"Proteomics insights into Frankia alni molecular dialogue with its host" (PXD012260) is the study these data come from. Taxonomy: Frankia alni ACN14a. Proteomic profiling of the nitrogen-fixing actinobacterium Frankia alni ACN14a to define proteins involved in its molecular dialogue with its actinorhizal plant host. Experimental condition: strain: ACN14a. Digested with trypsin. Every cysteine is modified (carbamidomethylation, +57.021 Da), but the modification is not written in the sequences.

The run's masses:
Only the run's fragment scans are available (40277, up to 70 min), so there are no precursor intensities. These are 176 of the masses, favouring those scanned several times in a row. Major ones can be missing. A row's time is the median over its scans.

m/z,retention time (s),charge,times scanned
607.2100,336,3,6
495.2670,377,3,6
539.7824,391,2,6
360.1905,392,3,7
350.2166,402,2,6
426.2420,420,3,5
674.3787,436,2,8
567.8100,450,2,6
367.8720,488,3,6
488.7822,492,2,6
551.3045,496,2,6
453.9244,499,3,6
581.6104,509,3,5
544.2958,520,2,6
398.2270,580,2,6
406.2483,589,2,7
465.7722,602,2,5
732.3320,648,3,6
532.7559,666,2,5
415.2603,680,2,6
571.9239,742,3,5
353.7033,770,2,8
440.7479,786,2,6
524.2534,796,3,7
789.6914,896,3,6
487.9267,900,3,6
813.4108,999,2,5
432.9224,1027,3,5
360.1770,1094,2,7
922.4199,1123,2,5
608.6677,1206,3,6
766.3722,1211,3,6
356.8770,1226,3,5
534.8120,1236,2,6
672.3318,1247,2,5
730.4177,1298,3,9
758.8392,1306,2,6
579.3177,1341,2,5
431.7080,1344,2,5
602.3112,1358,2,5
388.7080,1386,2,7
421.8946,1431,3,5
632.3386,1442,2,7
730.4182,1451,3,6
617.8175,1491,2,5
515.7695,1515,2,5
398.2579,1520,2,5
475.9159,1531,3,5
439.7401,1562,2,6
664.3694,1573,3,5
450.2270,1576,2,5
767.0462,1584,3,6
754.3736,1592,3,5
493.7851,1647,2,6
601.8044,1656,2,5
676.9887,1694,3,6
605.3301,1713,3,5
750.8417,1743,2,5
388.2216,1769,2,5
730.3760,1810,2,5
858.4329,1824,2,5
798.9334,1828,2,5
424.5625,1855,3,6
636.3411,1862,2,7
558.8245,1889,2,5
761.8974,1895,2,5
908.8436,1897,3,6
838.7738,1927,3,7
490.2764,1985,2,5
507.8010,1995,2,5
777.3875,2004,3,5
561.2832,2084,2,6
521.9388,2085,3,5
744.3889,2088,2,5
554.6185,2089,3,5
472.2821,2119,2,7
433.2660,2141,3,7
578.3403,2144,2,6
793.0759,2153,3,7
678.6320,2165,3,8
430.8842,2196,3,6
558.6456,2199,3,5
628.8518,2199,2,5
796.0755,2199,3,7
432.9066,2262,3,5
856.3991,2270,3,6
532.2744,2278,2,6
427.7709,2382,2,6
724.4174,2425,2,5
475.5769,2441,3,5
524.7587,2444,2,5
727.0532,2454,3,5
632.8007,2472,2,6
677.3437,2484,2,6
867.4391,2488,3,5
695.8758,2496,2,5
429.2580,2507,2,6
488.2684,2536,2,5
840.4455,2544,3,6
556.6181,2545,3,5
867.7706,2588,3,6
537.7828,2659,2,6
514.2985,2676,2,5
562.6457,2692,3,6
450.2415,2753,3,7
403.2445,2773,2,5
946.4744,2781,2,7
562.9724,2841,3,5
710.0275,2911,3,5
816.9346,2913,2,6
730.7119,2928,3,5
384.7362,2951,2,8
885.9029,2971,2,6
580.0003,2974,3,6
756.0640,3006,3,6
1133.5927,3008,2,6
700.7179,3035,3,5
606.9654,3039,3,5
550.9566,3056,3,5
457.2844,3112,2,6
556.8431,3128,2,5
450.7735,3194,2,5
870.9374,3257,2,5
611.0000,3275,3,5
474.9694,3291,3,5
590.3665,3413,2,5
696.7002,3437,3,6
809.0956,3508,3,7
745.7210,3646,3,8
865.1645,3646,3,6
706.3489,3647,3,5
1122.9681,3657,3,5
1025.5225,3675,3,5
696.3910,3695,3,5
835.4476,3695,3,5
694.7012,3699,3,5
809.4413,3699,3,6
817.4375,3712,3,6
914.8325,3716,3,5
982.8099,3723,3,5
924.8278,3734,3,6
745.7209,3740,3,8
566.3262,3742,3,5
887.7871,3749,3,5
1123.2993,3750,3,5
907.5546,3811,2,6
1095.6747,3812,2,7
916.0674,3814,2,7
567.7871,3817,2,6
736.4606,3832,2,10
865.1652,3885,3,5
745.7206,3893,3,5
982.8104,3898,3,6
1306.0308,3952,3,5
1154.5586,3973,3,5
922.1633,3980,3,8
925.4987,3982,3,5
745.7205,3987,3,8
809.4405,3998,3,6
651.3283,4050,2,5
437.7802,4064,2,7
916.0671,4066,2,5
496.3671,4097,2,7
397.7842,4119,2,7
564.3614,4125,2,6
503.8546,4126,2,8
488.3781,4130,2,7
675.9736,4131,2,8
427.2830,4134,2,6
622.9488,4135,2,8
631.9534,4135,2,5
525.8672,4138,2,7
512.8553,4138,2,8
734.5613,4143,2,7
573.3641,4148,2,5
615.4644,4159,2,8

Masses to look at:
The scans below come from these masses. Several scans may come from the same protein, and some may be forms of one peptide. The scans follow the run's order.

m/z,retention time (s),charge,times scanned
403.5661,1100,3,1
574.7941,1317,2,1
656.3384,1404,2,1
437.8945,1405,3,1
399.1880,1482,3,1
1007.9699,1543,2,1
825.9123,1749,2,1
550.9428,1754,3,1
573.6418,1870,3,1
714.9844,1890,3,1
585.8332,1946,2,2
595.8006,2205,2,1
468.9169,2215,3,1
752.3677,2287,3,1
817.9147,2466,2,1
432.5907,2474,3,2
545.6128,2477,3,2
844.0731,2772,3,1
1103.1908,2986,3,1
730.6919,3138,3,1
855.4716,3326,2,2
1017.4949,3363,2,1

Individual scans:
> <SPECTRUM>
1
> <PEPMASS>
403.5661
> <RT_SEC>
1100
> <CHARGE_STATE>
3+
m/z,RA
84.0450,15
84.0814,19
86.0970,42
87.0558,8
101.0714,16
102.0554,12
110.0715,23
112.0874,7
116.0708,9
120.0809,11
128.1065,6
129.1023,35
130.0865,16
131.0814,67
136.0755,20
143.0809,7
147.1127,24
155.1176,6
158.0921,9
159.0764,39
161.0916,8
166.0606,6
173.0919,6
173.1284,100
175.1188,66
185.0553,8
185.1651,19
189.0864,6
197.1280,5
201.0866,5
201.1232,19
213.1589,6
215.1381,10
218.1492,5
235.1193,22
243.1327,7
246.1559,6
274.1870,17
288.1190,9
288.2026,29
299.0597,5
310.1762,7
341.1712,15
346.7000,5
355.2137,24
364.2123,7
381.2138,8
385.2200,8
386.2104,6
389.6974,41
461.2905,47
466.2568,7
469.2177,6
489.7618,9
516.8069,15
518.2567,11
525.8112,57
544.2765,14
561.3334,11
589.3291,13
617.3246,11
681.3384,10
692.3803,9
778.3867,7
Peak annotations: 84.0450 (immonium E-H2O), 86.0970 (immonium L/I), 102.0554 (immonium E), 110.0715 (immonium H), 112.0874 (immonium R-NH3), 131.0814 (a2), 158.0921 (y1-NH3), 159.0764 (b2), 175.1188 (y1), 288.1190 (b3), 346.7000 (y6-NH3^2), 355.2137 (y6^2), 461.2905 (y8^2), 516.8069 (y9-H2O^2), 525.8112 (y9^2), 561.3334 (y10^2)
Proposed sequence: SAELVAGHLRR (prob. 0.99)
Probably co-isolated: TVDDPHYAYK (3+, m/z 403.52): 147.1127 (y1), 201.1232 (b2), 310.1762 (y2), 381.2138 (y3), 544.2765 (y4), 681.3384 (y5), 778.3867 (y6)

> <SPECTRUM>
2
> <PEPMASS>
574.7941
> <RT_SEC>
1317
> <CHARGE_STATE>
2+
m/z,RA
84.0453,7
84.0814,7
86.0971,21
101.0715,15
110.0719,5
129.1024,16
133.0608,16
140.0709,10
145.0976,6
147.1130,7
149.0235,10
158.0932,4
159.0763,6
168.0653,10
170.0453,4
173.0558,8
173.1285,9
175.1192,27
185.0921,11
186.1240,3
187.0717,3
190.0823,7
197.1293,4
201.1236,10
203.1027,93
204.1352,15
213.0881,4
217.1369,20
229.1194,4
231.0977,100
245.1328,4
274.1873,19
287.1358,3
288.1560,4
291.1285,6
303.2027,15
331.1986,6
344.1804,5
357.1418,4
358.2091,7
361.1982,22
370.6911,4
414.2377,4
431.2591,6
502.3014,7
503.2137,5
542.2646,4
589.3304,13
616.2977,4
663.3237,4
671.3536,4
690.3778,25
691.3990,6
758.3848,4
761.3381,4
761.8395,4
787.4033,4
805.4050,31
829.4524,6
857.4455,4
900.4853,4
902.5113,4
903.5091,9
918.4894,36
Peak annotations: 84.0453 (immonium E-H2O), 84.0814 (immonium K-NH3), 86.0971 (immonium L/I), 101.0715 (immonium Q), 129.1024 (y1-H2O), 147.1130 (y1), 159.0763 (int. SA), 186.1240 (y2-H2O), 201.1236 (int. LD-CO), 203.1027 (a2), 204.1352 (y2), 213.0881 (b2-H2O), 229.1194 (int. LD), 231.0977 (b2), 287.1358 (int. SAQ), 303.2027 (y3), 344.1804 (b3), 414.2377 (y4-NH3), 431.2591 (y4), 502.3014 (y5), 589.3304 (y6), 690.3778 (y7), 805.4050 (y8), 900.4853 (y9-H2O), 918.4894 (y9)
Proposed sequence: TELDTSAQVGK (prob. 0.99)

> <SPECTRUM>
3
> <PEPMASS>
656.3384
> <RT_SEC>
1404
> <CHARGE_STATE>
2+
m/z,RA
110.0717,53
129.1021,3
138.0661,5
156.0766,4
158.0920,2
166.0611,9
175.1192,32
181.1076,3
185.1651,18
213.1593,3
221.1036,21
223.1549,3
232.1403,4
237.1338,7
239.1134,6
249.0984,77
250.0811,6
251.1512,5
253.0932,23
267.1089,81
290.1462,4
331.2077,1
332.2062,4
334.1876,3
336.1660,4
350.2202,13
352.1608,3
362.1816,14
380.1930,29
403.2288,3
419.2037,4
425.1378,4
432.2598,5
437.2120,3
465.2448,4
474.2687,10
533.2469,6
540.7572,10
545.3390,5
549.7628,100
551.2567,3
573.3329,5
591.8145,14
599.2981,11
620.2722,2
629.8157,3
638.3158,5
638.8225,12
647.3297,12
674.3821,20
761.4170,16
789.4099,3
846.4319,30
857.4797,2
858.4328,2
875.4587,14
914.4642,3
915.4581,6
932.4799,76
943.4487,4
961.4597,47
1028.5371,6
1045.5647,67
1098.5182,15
Peak annotations: 110.0717 (immonium H), 158.0920 (y1-NH3), 175.1192 (y1), 223.1549 (int. HL-CO), 239.1134 (a2), 249.0984 (b2-H2O), 251.1512 (int. HL), 267.1089 (b2), 290.1462 (y2), 362.1816 (b3-H2O), 380.1930 (b3), 403.2288 (y3), 419.2037 (b4-H2O), 437.2120 (b4), 474.2687 (y4), 533.2469 (b5-H2O), 551.2567 (b5), 573.3329 (y5), 591.8145 (y11^2), 647.3297 (p-H2O^2), 674.3821 (y6), 761.4170 (y7), 858.4328 (y8-NH3), 875.4587 (y8), 914.4642 (y9-H2O), 915.4581 (y9-NH3), 932.4799 (y9), 1028.5371 (y10-NH3), 1045.5647 (y10)
Proposed sequence: EHLGNSTVALDR (prob. 0.99)
Probably co-isolated: IVHDGDEITVGR (2+, m/z 655.84): 213.1593 (b2), 232.1403 (y2), 331.2077 (y3), 350.2202 (b3), 432.2598 (y4), 465.2448 (b4), 545.3390 (y5), 789.4099 (y7), 846.4319 (y8), 961.4597 (y9), 1098.5182 (y10)

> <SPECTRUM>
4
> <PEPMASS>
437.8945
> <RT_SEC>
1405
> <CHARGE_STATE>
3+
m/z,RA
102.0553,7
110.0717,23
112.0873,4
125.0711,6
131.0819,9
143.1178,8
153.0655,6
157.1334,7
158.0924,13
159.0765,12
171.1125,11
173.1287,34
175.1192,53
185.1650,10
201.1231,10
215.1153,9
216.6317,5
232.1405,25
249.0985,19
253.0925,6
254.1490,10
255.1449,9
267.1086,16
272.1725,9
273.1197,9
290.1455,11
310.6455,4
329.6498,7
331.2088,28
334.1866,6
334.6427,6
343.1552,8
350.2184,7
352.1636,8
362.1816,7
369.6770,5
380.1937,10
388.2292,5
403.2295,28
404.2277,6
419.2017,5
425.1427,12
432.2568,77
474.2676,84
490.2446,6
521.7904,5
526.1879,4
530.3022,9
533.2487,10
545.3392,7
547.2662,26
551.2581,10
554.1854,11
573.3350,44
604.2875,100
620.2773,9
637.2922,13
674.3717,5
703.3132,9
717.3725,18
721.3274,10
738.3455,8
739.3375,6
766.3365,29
Same neutral mass as scan 3, at another charge and at about the same time. Recurring here: scan 3's b2, b3, b5, y1, y2, y3, y4 and y5.
Peak annotations: 102.0553 (a1), 110.0717 (immonium H), 112.0873 (immonium R-NH3), 158.0924 (y1-NH3), 175.1192 (y1), 249.0985 (b2-H2O), 267.1086 (b2), 273.1197 (y2-NH3), 290.1455 (y2), 310.6455 (b6-H2O^2), 362.1816 (b3-H2O), 380.1937 (b3), 403.2295 (y3), 419.2017 (b4-H2O), 474.2676 (y4), 533.2487 (b5-H2O), 551.2581 (b5), 573.3350 (y5), 620.2773 (b6-H2O), 721.3274 (b7-H2O), 739.3375 (b7)
Proposed sequence: EHLGNSTVALDR (prob. 0.99)
Probably co-isolated: IVHDGDEITVGR (3+, m/z 437.56): 232.1405 (y2), 331.2088 (y3), 350.2184 (b3), 432.2568 (y4), 545.3392 (y5), 637.2922 (b6), 766.3365 (b7)

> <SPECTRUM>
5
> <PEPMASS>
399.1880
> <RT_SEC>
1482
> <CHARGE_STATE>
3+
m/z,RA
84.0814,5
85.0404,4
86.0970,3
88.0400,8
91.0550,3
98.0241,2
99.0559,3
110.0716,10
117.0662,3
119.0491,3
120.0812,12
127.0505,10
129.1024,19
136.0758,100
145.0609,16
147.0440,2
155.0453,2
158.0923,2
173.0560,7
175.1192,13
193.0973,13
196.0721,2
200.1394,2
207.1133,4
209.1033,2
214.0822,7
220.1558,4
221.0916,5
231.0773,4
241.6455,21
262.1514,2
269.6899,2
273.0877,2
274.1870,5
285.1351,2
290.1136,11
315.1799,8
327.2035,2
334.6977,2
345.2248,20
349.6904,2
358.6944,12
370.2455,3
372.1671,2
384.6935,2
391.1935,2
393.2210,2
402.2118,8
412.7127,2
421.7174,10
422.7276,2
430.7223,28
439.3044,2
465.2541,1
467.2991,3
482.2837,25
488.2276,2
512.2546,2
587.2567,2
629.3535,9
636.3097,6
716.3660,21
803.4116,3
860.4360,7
Peak annotations: 88.0400 (a1), 110.0716 (immonium H), 120.0812 (immonium F), 136.0758 (immonium Y), 145.0609 (a2), 155.0453 (b2-H2O), 158.0923 (y1-NH3), 173.0560 (b2), 175.1192 (y1), 193.0973 (int. GY-CO), 209.1033 (int. HA), 221.0916 (int. GY), 241.6455 (y4^2), 274.1870 (y2), 285.1351 (int. FH), 315.1799 (y5^2), 345.2248 (y3), 349.6904 (y6-H2O^2), 358.6944 (y6^2), 372.1671 (int. SFH), 402.2118 (y7^2), 421.7174 (y8-H2O^2), 430.7223 (y8^2), 465.2541 (y4-NH3), 482.2837 (y4), 512.2546 (y9^2), 629.3535 (y5), 803.4116 (y7), 860.4360 (y8)
Proposed sequence: DGYGSSFHAVR (prob. 0.99)

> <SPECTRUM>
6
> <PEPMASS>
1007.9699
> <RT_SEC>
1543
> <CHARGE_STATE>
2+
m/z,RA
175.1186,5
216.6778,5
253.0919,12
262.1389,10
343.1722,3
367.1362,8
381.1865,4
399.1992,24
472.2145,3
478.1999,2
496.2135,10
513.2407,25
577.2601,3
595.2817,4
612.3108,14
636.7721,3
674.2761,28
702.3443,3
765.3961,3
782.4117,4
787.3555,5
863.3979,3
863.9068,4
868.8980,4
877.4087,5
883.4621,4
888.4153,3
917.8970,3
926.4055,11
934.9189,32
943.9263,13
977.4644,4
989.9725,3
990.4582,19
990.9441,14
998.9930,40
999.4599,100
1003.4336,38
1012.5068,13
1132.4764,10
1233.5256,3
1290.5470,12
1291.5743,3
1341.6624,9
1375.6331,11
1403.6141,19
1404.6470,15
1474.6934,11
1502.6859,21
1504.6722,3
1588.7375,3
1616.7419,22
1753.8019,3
Peak annotations: 253.0919 (int. HD), 262.1389 (y2), 343.1722 (b3), 367.1362 (int. NHD), 381.1865 (y3-H2O), 399.1992 (y3), 472.2145 (b4), 496.2135 (y4-NH3), 513.2407 (y4), 595.2817 (y5-NH3), 612.3108 (y5), 636.7721 (b12-H2O^2), 674.2761 (b6), 765.3961 (y7-NH3), 782.4117 (y7), 787.3555 (b7), 868.8980 (b16-NH3^2), 877.4087 (b16^2), 883.4621 (y8), 888.4153 (b8), 926.4055 (b17-NH3^2), 934.9189 (b17^2), 999.4599 (p-NH3^2), 1003.4336 (b9), 1012.5068 (y9), 1132.4764 (b10), 1233.5256 (b11), 1290.5470 (b12), 1341.6624 (y12), 1375.6331 (a13), 1403.6141 (b13), 1502.6859 (b14), 1588.7375 (a15), 1616.7419 (b15), 1753.8019 (b16)
Proposed sequence: RGEESDITDETGIVNHDK (prob. 0.99)

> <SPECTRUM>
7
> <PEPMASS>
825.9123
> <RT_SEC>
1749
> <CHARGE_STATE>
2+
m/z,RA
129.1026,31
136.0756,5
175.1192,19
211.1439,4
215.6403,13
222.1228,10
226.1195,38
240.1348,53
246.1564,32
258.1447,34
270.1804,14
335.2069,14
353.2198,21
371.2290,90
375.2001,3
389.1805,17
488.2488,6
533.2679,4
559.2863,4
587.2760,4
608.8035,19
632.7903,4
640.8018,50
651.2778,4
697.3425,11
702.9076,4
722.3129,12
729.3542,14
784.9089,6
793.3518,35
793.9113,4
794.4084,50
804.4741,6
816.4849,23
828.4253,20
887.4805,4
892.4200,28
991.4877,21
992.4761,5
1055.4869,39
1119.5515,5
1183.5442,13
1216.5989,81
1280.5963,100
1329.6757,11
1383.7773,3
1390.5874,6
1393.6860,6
Peak annotations: 136.0756 (immonium Y), 175.1192 (y1), 211.1439 (int. LP), 226.1195 (int. PQ), 240.1348 (b2-H2O), 246.1564 (y2), 258.1447 (b2), 353.2198 (b3-H2O), 371.2290 (b3), 375.2001 (y3), 389.1805 (int. PQY), 488.2488 (int. PQYV), 559.2863 (int. PQYVA), 587.2760 (y5-CH4SO), 608.8035 (y11-CH4SO^2), 640.8018 (y11^2), 651.2778 (y5), 697.3425 (y12^2), 722.3129 (y6), 729.3542 (y7-CH4SO), 793.3518 (y7), 793.9113 (p-CH4SO^2), 828.4253 (y8-CH4SO), 892.4200 (y8), 991.4877 (y9-CH4SO), 1055.4869 (y9), 1119.5515 (y10-CH4SO), 1183.5442 (y10), 1216.5989 (y11-CH4SO), 1280.5963 (y11), 1329.6757 (y12-CH4SO), 1393.6860 (y12)
Proposed sequence: EKLPQYVAAM(ox)EEAR (prob. 0.99)

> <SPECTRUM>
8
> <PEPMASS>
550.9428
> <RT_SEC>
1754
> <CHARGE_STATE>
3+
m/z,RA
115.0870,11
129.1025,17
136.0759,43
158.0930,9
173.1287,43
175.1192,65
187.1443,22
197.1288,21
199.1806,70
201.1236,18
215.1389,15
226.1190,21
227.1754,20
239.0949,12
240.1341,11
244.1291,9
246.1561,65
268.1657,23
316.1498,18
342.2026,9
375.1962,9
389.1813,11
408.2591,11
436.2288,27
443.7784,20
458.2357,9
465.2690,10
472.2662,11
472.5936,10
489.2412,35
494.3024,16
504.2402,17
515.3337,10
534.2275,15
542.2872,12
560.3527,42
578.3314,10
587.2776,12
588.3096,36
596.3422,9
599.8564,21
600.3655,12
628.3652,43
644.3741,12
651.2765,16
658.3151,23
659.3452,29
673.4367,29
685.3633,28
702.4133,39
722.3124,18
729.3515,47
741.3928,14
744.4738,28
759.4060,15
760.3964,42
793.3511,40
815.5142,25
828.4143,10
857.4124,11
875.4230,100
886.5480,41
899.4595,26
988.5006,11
The same neutral mass as scan 7, at another charge and at about the same time. Shared peaks include that scan's y1, y2, y3, y5, y6 and y7.
Peak annotations: 136.0759 (immonium Y), 158.0930 (y1-NH3), 175.1192 (y1), 240.1341 (b2-H2O), 246.1561 (y2), 375.1962 (y3), 389.1813 (int. PQY), 504.2402 (y4), 578.3314 (b5-H2O), 587.2776 (y5-CH4SO), 596.3422 (b5), 651.2765 (y5), 658.3151 (y6-CH4SO), 722.3124 (y6), 729.3515 (y7-CH4SO), 741.3928 (b6-H2O), 759.4060 (b6), 793.3511 (y7)
Proposed sequence: EKLPQYVAAM(ox)EEAR (prob. 0.99)

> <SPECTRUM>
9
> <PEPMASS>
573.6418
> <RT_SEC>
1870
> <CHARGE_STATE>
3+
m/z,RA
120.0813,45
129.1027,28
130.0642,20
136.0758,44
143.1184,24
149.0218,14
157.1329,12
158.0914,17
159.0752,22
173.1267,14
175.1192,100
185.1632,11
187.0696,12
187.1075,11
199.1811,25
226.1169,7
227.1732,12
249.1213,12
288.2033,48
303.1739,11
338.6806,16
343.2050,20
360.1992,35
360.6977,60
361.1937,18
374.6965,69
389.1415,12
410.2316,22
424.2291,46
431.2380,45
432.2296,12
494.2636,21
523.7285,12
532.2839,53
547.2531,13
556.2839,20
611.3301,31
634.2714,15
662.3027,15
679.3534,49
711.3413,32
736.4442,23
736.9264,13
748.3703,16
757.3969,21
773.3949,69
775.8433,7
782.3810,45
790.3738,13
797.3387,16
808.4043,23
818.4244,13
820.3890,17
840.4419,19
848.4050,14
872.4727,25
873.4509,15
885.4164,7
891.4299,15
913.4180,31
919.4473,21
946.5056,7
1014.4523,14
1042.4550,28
Peak annotations: 158.0914 (b3^2), 159.0752 (b2), 175.1192 (y1), 288.2033 (y2), 338.6806 (y5^2), 374.6965 (b7^2), 424.2291 (b8^2), 611.3301 (b6), 748.3703 (b7), 773.3949 (y6), 872.4727 (y7), 946.5056 (b9)
Proposed sequence: TGRAPQHVVPSWDLR (prob. 0.99)

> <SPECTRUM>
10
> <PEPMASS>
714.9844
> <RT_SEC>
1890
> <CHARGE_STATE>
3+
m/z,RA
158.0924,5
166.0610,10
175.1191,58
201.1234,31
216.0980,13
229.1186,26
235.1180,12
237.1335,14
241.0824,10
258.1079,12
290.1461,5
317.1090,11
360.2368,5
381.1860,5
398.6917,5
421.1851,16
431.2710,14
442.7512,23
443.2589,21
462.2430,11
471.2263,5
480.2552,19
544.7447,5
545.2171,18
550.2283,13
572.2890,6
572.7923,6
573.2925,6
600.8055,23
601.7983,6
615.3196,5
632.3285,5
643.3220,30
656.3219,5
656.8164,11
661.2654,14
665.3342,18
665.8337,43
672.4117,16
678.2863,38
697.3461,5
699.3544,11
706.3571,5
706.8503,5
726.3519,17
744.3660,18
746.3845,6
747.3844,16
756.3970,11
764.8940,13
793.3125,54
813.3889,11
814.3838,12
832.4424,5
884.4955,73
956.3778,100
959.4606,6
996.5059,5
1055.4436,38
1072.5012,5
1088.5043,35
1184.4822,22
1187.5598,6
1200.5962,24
Peak annotations: 158.0924 (y1-NH3), 175.1191 (y1), 201.1234 (int. EV-CO), 216.0980 (int. SQ), 229.1186 (int. EV), 237.1335 (b2), 258.1079 (int. QE), 290.1461 (y2), 381.1860 (b4), 421.1851 (y3), 462.2430 (b5-H2O), 471.2263 (b9-H2O^2), 480.2552 (b5), 544.7447 (b10^2), 550.2283 (y4), 615.3196 (a6), 643.3220 (b6), 661.2654 (y5-NH3), 678.2863 (y5), 726.3519 (b7-H2O), 744.3660 (b7), 793.3125 (y6), 813.3889 (b8-H2O), 956.3778 (y7), 959.4606 (b9), 1055.4436 (y8), 1088.5043 (b10), 1184.4822 (y9), 1187.5598 (b11)
Proposed sequence: VHGSVYTSQEVYDQEMDR (prob. 0.99)

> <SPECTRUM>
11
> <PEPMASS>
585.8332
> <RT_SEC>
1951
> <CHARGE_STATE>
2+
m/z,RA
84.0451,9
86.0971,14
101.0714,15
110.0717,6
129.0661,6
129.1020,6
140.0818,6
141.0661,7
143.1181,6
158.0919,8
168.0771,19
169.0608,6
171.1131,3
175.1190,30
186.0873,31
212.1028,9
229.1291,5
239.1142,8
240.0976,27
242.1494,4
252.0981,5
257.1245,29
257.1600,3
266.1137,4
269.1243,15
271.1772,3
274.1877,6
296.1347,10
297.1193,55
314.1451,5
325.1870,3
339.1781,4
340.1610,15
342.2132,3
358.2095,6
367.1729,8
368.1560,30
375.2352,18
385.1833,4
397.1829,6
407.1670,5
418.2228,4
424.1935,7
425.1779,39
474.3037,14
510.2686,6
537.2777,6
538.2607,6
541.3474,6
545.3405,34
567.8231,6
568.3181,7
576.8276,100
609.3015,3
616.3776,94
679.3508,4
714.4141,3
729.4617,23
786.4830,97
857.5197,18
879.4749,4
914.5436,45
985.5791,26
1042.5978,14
Peak annotations: none made
Proposed sequence: unknown

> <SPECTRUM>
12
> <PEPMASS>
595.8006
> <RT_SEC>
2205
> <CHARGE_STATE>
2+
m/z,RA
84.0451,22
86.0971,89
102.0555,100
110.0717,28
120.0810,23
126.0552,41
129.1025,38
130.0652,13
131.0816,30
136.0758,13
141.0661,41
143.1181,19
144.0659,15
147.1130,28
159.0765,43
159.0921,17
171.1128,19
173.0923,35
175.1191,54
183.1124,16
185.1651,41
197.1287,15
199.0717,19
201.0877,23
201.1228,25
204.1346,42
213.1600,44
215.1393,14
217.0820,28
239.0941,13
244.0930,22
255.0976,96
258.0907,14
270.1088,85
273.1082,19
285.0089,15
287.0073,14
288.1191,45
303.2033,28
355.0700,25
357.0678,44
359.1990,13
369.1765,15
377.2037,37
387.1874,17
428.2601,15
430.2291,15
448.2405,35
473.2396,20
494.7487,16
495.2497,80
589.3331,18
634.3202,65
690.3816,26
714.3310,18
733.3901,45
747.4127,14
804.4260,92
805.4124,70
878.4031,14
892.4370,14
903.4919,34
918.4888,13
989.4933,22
Against scan 2, the neutral mass is about 42.01 Da heavier. Recurring here: that scan's y1, y2, y3, y6, y7, y8 and y9. Shifted by that mass: that scan's b2 to 273.1082.
Peak annotations: 84.0451 (immonium E-H2O), 86.0971 (immonium L/I), 102.0555 (immonium E), 129.1025 (y1-H2O), 144.0659 (b1), 147.1130 (y1), 204.1346 (y2), 255.0976 (b2-H2O), 273.1082 (b2), 303.2033 (y3), 589.3331 (y6), 690.3816 (y7), 805.4124 (y8), 918.4888 (y9)
Proposed sequence: (ac)-TELDTSAQVGK (prob. 0.98)
Probably co-isolated: ASEVAVWATEK (2+, m/z 595.81): 159.0765 (b2), 288.1191 (b3), 377.2037 (y3), 387.1874 (b4), 448.2405 (y4), 634.3202 (y5), 733.3901 (y6), 804.4260 (y7), 903.4919 (y8)

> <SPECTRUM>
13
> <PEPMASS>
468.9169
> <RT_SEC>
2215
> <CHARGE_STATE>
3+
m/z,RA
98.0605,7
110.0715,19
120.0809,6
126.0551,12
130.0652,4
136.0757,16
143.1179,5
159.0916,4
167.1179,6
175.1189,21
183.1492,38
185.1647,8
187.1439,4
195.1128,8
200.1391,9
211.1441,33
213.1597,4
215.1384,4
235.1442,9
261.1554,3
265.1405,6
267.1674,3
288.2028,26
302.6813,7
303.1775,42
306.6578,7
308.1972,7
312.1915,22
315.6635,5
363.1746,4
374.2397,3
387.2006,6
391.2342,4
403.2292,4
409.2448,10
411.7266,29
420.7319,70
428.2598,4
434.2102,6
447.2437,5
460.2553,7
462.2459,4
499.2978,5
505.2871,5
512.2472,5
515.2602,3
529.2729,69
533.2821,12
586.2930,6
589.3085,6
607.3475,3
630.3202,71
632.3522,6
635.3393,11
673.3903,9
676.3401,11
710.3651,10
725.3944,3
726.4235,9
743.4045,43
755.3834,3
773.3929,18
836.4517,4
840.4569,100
Relative to scan 9, the neutral mass is about 314.17 Da lighter. Shared peaks include scan 9's y1, y2 and y6.
Peak annotations: 110.0715 (immonium H), 159.0916 (immonium W), 175.1189 (y1), 288.2028 (y2), 387.2006 (y6^2), 403.2292 (y3), 434.2102 (b4), 505.2871 (a5), 533.2821 (b5), 589.3085 (y4), 632.3522 (b6), 676.3401 (y5), 755.3834 (y6-H2O), 773.3929 (y6)
Proposed sequence: APQHVVPSWDLR (prob. 0.99)

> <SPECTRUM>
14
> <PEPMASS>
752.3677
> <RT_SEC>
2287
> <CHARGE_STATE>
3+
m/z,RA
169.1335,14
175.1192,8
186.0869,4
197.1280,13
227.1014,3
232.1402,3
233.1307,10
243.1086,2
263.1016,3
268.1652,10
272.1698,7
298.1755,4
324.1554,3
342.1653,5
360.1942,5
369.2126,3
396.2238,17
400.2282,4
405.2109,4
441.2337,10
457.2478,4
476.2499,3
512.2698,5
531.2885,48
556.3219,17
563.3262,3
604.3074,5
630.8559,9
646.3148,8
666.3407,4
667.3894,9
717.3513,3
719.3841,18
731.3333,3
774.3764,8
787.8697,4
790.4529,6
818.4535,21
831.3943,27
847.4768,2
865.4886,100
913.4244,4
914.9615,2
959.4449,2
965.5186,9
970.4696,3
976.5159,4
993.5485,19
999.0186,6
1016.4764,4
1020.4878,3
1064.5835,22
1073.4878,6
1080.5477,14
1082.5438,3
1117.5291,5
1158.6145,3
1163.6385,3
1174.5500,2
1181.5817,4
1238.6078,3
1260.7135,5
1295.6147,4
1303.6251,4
Peak annotations: 175.1192 (y1), 186.0869 (int. GGA), 232.1402 (y2), 243.1086 (int. GGQ), 360.1942 (b6^2), 457.2478 (b4), 476.2499 (int. NVVY), 531.2885 (y5), 556.3219 (b5), 646.3148 (y6), 717.3513 (y7), 719.3841 (b6), 774.3764 (y8), 790.4529 (a7), 818.4535 (b7), 831.3943 (y9), 959.4449 (y10), 965.5186 (b8), 1016.4764 (y11), 1073.4878 (y12), 1080.5477 (b9), 1174.5500 (y13), 1181.5817 (b10), 1238.6078 (b11)
Proposed sequence: RSNVVYVFDTGGQGGADPTTGR via the M+1 peak (prob. 0.99)

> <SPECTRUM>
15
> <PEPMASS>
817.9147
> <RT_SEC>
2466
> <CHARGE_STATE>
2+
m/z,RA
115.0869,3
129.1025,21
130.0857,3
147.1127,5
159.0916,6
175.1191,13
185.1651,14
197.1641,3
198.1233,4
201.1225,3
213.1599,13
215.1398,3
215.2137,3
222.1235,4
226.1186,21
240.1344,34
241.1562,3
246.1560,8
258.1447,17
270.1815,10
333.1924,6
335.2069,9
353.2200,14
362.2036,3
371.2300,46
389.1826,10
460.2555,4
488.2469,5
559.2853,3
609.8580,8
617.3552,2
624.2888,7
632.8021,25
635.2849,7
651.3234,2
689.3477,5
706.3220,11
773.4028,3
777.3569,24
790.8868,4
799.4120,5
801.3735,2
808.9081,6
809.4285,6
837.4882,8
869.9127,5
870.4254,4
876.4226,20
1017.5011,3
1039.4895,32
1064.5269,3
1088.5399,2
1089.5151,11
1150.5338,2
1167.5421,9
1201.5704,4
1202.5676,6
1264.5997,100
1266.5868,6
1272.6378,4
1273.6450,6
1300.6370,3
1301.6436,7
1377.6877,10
Against scan 8, this peptide measures about 15.99 Da lighter. Shared peaks include that scan's y1 and y2. Moved by the same mass: that scan's y5 to 635.2849, y6 to 706.3220, y7 to 777.3569.
Peak annotations: 175.1191 (y1), 198.1233 (int. PQ-CO), 226.1186 (int. PQ), 240.1344 (b2-H2O), 246.1560 (y2), 258.1447 (b2), 353.2200 (b3-H2O), 371.2300 (b3), 389.1826 (y7^2), 559.2853 (int. PQYVA), 624.2888 (y11-NH3^2), 632.8021 (y11^2), 635.2849 (y5), 689.3477 (y12^2), 706.3220 (y6), 777.3569 (y7), 808.9081 (p-H2O^2), 876.4226 (y8), 1039.4895 (y9), 1150.5338 (y10-NH3), 1167.5421 (y10), 1264.5997 (y11), 1377.6877 (y12)
Proposed sequence: EKLPQYVAAMEEAR (prob. 0.99)

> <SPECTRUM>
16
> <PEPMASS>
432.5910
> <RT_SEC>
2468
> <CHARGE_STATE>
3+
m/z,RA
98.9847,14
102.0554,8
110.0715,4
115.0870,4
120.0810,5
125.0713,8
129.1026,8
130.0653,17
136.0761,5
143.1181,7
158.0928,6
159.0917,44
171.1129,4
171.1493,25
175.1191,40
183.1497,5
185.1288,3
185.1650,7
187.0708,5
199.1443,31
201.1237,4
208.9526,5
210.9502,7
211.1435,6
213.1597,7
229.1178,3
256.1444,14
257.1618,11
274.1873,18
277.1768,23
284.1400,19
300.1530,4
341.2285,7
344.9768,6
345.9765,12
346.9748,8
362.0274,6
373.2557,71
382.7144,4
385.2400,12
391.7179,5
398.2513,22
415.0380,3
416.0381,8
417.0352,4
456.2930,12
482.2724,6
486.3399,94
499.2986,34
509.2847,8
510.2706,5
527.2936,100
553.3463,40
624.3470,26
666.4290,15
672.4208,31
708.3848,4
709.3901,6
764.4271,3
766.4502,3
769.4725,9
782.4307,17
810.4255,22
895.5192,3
Peak annotations: 102.0554 (immonium E), 158.0928 (y1-NH3), 159.0917 (immonium W), 171.1493 (int. VV-CO), 175.1191 (y1), 185.1288 (int. IA), 185.1650 (int. IV-CO), 187.0708 (int. GE), 199.1443 (int. VV), 213.1597 (int. IV), 256.1444 (int. PW-CO), 257.1618 (y2-NH3), 274.1873 (y2), 284.1400 (int. PW), 341.2285 (b3), 373.2557 (y3), 385.2400 (y6^2), 398.2513 (b4), 486.3399 (y4), 499.2986 (a5), 509.2847 (b5-H2O), 510.2706 (b5-NH3), 527.2936 (b5), 624.3470 (b6), 672.4208 (y5), 769.4725 (y6), 782.4307 (a7), 810.4255 (b7)
Proposed sequence: RIAGEPWIVVR (prob. 0.99)

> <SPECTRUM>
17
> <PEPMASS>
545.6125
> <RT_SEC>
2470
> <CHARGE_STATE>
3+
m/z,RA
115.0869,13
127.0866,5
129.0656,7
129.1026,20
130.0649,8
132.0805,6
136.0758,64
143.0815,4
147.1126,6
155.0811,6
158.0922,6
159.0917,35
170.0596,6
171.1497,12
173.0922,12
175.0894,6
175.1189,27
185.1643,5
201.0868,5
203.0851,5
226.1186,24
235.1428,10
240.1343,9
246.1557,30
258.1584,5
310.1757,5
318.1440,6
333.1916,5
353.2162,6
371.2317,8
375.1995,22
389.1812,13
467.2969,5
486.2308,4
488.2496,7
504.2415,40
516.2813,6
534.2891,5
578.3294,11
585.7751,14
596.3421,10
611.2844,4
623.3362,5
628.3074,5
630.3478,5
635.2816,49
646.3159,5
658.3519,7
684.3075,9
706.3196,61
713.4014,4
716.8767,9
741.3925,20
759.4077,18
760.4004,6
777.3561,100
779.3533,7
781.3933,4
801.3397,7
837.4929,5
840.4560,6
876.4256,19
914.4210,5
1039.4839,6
Same neutral mass as scan 15, at another charge and at about the same time. Recurring here: scan 15's y1, y2, y5, y6, y7, y7^2, y8 and y9.
Peak annotations: 115.0869 (int. AA-CO), 136.0758 (immonium Y), 143.0815 (int. AA), 158.0922 (y1-NH3), 173.0922 (int. EA-CO), 175.0894 (int. AM-CO), 175.1189 (y1), 201.0868 (int. EA), 203.0851 (int. AM), 226.1186 (int. PQ), 240.1343 (b2-H2O), 246.1557 (y2), 318.1440 (y5^2), 353.2162 (b3-H2O), 371.2317 (b3), 375.1995 (y3), 389.1812 (y7^2), 467.2969 (int. KLPQ), 486.2308 (y4-H2O), 488.2496 (int. PQYV), 504.2415 (y4), 578.3294 (b5-H2O), 596.3421 (b5), 635.2816 (y5), 706.3196 (y6), 741.3925 (b6-H2O), 759.4077 (b6), 777.3561 (y7), 840.4560 (b7-H2O), 876.4256 (y8), 1039.4839 (y9)
Proposed sequence: EKLPQYVAAMEEAR (prob. 0.99)

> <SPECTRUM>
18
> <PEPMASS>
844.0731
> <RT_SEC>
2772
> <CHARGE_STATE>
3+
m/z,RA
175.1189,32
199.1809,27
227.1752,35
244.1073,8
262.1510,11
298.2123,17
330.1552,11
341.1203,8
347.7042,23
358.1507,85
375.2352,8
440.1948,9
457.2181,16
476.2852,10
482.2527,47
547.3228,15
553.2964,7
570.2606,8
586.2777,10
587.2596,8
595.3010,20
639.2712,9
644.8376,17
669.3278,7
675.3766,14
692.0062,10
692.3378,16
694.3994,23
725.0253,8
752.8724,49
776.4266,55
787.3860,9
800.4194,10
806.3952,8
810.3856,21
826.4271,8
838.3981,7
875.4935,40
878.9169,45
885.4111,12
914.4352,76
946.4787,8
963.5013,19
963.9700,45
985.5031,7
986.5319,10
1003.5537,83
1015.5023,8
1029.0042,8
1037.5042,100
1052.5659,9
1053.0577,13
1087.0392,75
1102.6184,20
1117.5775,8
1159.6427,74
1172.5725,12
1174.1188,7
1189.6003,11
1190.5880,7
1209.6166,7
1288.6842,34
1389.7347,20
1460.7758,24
Peak annotations: 175.1189 (y1), 244.1073 (int. GW), 330.1552 (a3), 341.1203 (b3-NH3), 347.7042 (y5^2), 358.1507 (b3), 440.1948 (b4-NH3), 457.2181 (b4), 482.2527 (y8^2), 586.2777 (b5-H2O), 587.2596 (b5-NH3), 595.3010 (y10^2), 644.8376 (y11^2), 694.3994 (y5), 725.0253 (y19^3), 752.8724 (y13^2), 810.3856 (y14^2), 838.3981 (p-NH3^3), 878.9169 (y15^2), 914.4352 (y16^2), 946.4787 (y8-NH3), 963.5013 (y8), 963.9700 (y17^2), 1037.5042 (y18^2), 1087.0392 (y19^2), 1172.5725 (y10-NH3), 1189.6003 (y10)
Proposed sequence: NGWVFVAHDSEVPEPGDYVTRR (prob. 0.99)
Probably co-isolated: LLATEGVQVTQATLSR (2+, m/z 843.97): 227.1752 (b2), 262.1510 (y2), 298.2123 (b3), 375.2352 (y3), 476.2852 (y4), 547.3228 (y5), 675.3766 (y6), 776.4266 (y7), 875.4935 (y8), 1003.5537 (y9), 1102.6184 (y10), 1159.6427 (y11), 1288.6842 (y12), 1389.7347 (y13), 1460.7758 (y14)

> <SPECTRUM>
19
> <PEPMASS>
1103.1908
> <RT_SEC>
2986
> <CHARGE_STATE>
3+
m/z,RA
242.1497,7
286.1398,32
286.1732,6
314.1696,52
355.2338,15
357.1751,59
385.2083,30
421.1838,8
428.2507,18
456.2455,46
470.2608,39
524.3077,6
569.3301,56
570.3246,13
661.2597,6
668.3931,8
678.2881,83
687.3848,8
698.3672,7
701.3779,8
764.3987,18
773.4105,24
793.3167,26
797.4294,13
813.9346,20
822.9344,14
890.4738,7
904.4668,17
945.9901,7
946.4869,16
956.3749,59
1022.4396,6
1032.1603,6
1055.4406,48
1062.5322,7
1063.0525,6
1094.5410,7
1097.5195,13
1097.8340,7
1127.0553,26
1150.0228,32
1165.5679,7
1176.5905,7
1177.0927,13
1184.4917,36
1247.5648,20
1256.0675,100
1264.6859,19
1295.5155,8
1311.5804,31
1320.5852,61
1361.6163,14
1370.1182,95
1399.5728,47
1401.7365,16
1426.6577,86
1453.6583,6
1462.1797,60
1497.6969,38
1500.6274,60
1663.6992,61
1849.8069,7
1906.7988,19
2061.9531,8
Relative to scan 10, this peptide measures about 1164.62 Da heavier. The peaks in common include scan 10's y3, y5, y6, y7, y8 and y9. Moved by the same mass, divided by the ion's charge: that scan's b2 to 1401.7365 (b13 here), b10^2 to 1127.0553 (b21^2 here).
Peak annotations: 242.1497 (int. VAA), 286.1398 (int. DVA), 286.1732 (a3), 314.1696 (b3), 355.2338 (int. VAAL), 357.1751 (int. QEV), 385.2083 (b4), 421.1838 (y3), 428.2507 (a5), 456.2455 (b5), 569.3301 (b6), 661.2597 (y5-NH3), 668.3931 (b7), 678.2881 (y5), 701.3779 (b13^2), 764.3987 (b15-H2O^2), 773.4105 (b15^2), 793.3167 (y6), 797.4294 (b8), 813.9346 (b16-H2O^2), 822.9344 (b16^2), 904.4668 (b17^2), 945.9901 (b18-H2O^2), 946.4869 (b18-NH3^2), 956.3749 (y7), 1022.4396 (y17^2), 1055.4406 (y8), 1062.5322 (b20^2), 1097.5195 (p-NH3^3), 1127.0553 (b21^2), 1150.0228 (y19^2), 1176.5905 (b22^2), 1177.0927 (b22^2 iso1), 1184.4917 (y9), 1247.5648 (y21-NH3^2), 1256.0675 (y21^2), 1264.6859 (b12), 1295.5155 (y10-NH3), 1311.5804 (y22-H2O^2), 1320.5852 (y22^2), 1361.6163 (y23-NH3^2), 1370.1182 (y23^2), 1399.5728 (y11), 1401.7365 (b13), 1426.6577 (y24^2), 1453.6583 (y25-NH3^2), 1462.1797 (y25^2), 1497.6969 (y26^2), 1500.6274 (y12), 1663.6992 (y13), 1849.8069 (y15), 1906.7988 (y16)
Proposed sequence: VDVAALVEPDRVHGSVYTSQEVYDQEMDR (prob. 0.99)

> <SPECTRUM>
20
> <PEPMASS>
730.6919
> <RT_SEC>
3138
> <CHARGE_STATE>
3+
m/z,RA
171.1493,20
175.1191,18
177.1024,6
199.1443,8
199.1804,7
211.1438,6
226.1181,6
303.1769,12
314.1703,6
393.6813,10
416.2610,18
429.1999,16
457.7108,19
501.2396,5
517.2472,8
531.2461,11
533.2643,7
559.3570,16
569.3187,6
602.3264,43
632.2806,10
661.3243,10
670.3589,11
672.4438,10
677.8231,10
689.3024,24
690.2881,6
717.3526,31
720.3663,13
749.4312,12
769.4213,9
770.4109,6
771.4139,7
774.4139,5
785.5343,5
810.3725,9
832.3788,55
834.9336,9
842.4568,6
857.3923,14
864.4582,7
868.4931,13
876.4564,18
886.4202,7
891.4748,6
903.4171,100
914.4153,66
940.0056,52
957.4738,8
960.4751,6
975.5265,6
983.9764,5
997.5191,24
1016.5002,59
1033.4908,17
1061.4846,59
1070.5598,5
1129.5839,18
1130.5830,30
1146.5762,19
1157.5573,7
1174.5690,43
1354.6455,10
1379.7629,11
Peak annotations: 175.1191 (y1), 226.1181 (int. GPA), 303.1769 (y3), 393.6813 (b8^2), 416.2610 (y4), 429.1999 (b9^2), 457.7108 (b10^2), 501.2396 (b5), 531.2461 (b11^2), 602.3264 (y6), 632.2806 (b6), 689.3024 (b7), 717.3526 (y7), 832.3788 (y8), 857.3923 (b9), 886.4202 (a10), 903.4171 (y9), 914.4153 (b10), 1016.5002 (y10), 1033.4908 (a11), 1061.4846 (b11), 1129.5839 (y11), 1146.5762 (a12), 1174.5690 (b12)
Proposed sequence: RSEGAMGPAGFLIADDGEIGAR (prob. 0.99)
Probably co-isolated: VVDPLGRPIDGLGEIQAEGTR (3+, m/z 731.39): 199.1443 (b2), 314.1703 (b3), 533.2643 (y5), 661.3243 (y6), 774.4139 (y7), 960.4751 (y9), 1130.5830 (y11)

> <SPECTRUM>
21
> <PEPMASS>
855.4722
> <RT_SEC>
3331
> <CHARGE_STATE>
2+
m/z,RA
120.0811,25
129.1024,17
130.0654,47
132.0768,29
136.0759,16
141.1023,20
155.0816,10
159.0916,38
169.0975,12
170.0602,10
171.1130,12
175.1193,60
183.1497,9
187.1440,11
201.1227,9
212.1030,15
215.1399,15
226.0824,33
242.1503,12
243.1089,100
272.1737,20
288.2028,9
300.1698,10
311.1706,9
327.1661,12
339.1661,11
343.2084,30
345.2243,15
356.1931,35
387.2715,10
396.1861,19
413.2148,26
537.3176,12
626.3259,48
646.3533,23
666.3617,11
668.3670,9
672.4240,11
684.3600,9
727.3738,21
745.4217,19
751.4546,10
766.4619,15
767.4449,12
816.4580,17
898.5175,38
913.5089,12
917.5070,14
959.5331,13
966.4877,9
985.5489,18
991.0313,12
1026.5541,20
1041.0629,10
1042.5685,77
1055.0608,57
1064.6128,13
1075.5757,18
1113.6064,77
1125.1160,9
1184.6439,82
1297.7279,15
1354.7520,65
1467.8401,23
Peak annotations: 159.0916 (immonium W), 171.1130 (int. LG), 175.1193 (y1), 226.0824 (b2-NH3), 242.1503 (int. QL), 243.1089 (b2), 288.2028 (y2), 339.1661 (b3-NH3), 356.1931 (b3), 387.2715 (y3), 396.1861 (b4-NH3), 413.2148 (b4), 668.3670 (b7), 672.4240 (y5), 898.5175 (y7), 985.5489 (y8), 1042.5685 (y9), 1113.6064 (y10), 1184.6439 (y11), 1297.7279 (y12), 1354.7520 (y13), 1467.8401 (y14)
Proposed sequence: NQLGLAAGSPEWVVLR (prob. 0.99)

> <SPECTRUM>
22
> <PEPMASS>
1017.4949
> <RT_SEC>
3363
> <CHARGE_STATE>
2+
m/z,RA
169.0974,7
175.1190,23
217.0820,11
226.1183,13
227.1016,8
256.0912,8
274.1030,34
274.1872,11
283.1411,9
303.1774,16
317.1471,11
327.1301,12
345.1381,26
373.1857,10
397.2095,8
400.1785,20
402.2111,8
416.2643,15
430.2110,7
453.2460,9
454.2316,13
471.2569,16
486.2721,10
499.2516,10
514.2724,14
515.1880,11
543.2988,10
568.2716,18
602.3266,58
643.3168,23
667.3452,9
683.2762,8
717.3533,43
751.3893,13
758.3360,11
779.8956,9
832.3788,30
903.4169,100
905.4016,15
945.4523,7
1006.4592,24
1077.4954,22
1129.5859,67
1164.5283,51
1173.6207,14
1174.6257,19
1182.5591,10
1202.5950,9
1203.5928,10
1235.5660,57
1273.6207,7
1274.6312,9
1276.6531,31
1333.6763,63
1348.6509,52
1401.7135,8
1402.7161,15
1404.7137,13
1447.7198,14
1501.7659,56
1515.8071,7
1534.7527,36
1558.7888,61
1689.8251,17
Compared with scan 20, this peptide measures about 156.08 Da lighter. Shared peaks include scan 20's y1, y3, y4, y6, y7, y8, y9 and y11.
Peak annotations: 169.0974 (int. PA), 175.1190 (y1), 217.0820 (b2), 226.1183 (int. GPA), 256.0912 (b3-H2O), 274.1030 (b3), 283.1411 (int. GPAG), 303.1774 (y3), 317.1471 (a4), 327.1301 (b4-H2O), 345.1381 (b4), 373.1857 (int. PAGF), 416.2643 (y4), 486.2721 (int. PAGFL), 515.1880 (b6-H2O), 602.3266 (y6), 667.3452 (y13^2), 683.2762 (b8-H2O), 717.3533 (y7), 751.3893 (y15^2), 779.8956 (y16^2), 832.3788 (y8), 903.4169 (y9), 1129.5859 (y11), 1202.5950 (b13), 1203.5928 (b13 iso1), 1276.6531 (y12), 1333.6763 (y13), 1404.7137 (y14), 1501.7659 (y15), 1558.7888 (y16), 1689.8251 (y17)
Proposed sequence: SEGAMGPAGFLIADDGEIGAR (prob. 0.90)

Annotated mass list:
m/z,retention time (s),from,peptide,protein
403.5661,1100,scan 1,SAELVAGHLRR,GntR-family transcriptional regulator (Q0RK53)
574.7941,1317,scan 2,TELDTSAQVGK,Dioxygenase hydroxylase component alpha subunit (Q0RKB2)
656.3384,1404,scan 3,EHLGNSTVALDR,Dioxygenase hydroxylase component alpha subunit (Q0RKB2)
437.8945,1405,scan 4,EHLGNSTVALDR,Dioxygenase hydroxylase component alpha subunit (Q0RKB2)
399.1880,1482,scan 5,DGYGSSFHAVR,Dioxygenase hydroxylase component alpha subunit (Q0RKB2)
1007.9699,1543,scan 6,RGEESDITDETGIVNHDK,Dioxygenase hydroxylase component alpha subunit (Q0RKB2)
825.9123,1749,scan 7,EKLPQYVAAM(ox)EEAR,Dioxygenase hydroxylase component alpha subunit (Q0RKB2)
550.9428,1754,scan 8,EKLPQYVAAM(ox)EEAR,Dioxygenase hydroxylase component alpha subunit (Q0RKB2)
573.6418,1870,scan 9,TGRAPQHVVPSWDLR,YNCE-like beta-propeller domain-containing protein (Q0RI51)
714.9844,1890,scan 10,VHGSVYTSQEVYDQEMDR,Dioxygenase hydroxylase component alpha subunit (Q0RKB2)
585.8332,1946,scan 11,not assigned,-
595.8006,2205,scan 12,(ac)-TELDTSAQVGK,Dioxygenase hydroxylase component alpha subunit (Q0RKB2)
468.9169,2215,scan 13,APQHVVPSWDLR,YNCE-like beta-propeller domain-containing protein (Q0RI51)
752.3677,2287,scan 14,RSNVVYVFDTGGQGGADPTTGR via the M+1 peak,YNCE-like beta-propeller domain-containing protein (Q0RI51)
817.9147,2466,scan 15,EKLPQYVAAMEEAR,Dioxygenase hydroxylase component alpha subunit (Q0RKB2)
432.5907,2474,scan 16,RIAGEPWIVVR,Dioxygenase hydroxylase component alpha subunit (Q0RKB2)
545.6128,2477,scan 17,EKLPQYVAAMEEAR,Dioxygenase hydroxylase component alpha subunit (Q0RKB2)
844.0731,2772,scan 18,NGWVFVAHDSEVPEPGDYVTRR,Dioxygenase hydroxylase component alpha subunit (Q0RKB2)
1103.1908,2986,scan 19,VDVAALVEPDRVHGSVYTSQEVYDQEMDR,Dioxygenase hydroxylase component alpha subunit (Q0RKB2)
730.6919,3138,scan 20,RSEGAMGPAGFLIADDGEIGAR,Dioxygenase hydroxylase component alpha subunit (Q0RKB2)
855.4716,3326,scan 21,NQLGLAAGSPEWVVLR,Dioxygenase hydroxylase component alpha subunit (Q0RKB2)
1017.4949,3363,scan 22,SEGAMGPAGFLIADDGEIGAR,Dioxygenase hydroxylase component alpha subunit (Q0RKB2)

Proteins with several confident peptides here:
- Scans 2, 3, 4, 5, 6, 7, 8, 10, 12, 15, 16, 17, 18, 19, 20, 21 and 22: 12 peptides of Dioxygenase hydroxylase component alpha subunit (FRAAL3402, Q0RKB2). These scans cover residues 2-41, 45-76, 129-139, 170-181, 278-291 and 353-408 of its 435 residues.
- Scans 9, 13 and 14: 3 peptides of YNCE-like beta-propeller domain-containing protein (FRAAL4178, Q0RI51). These scans cover residues 131-145 and 385-406 of its 438 residues.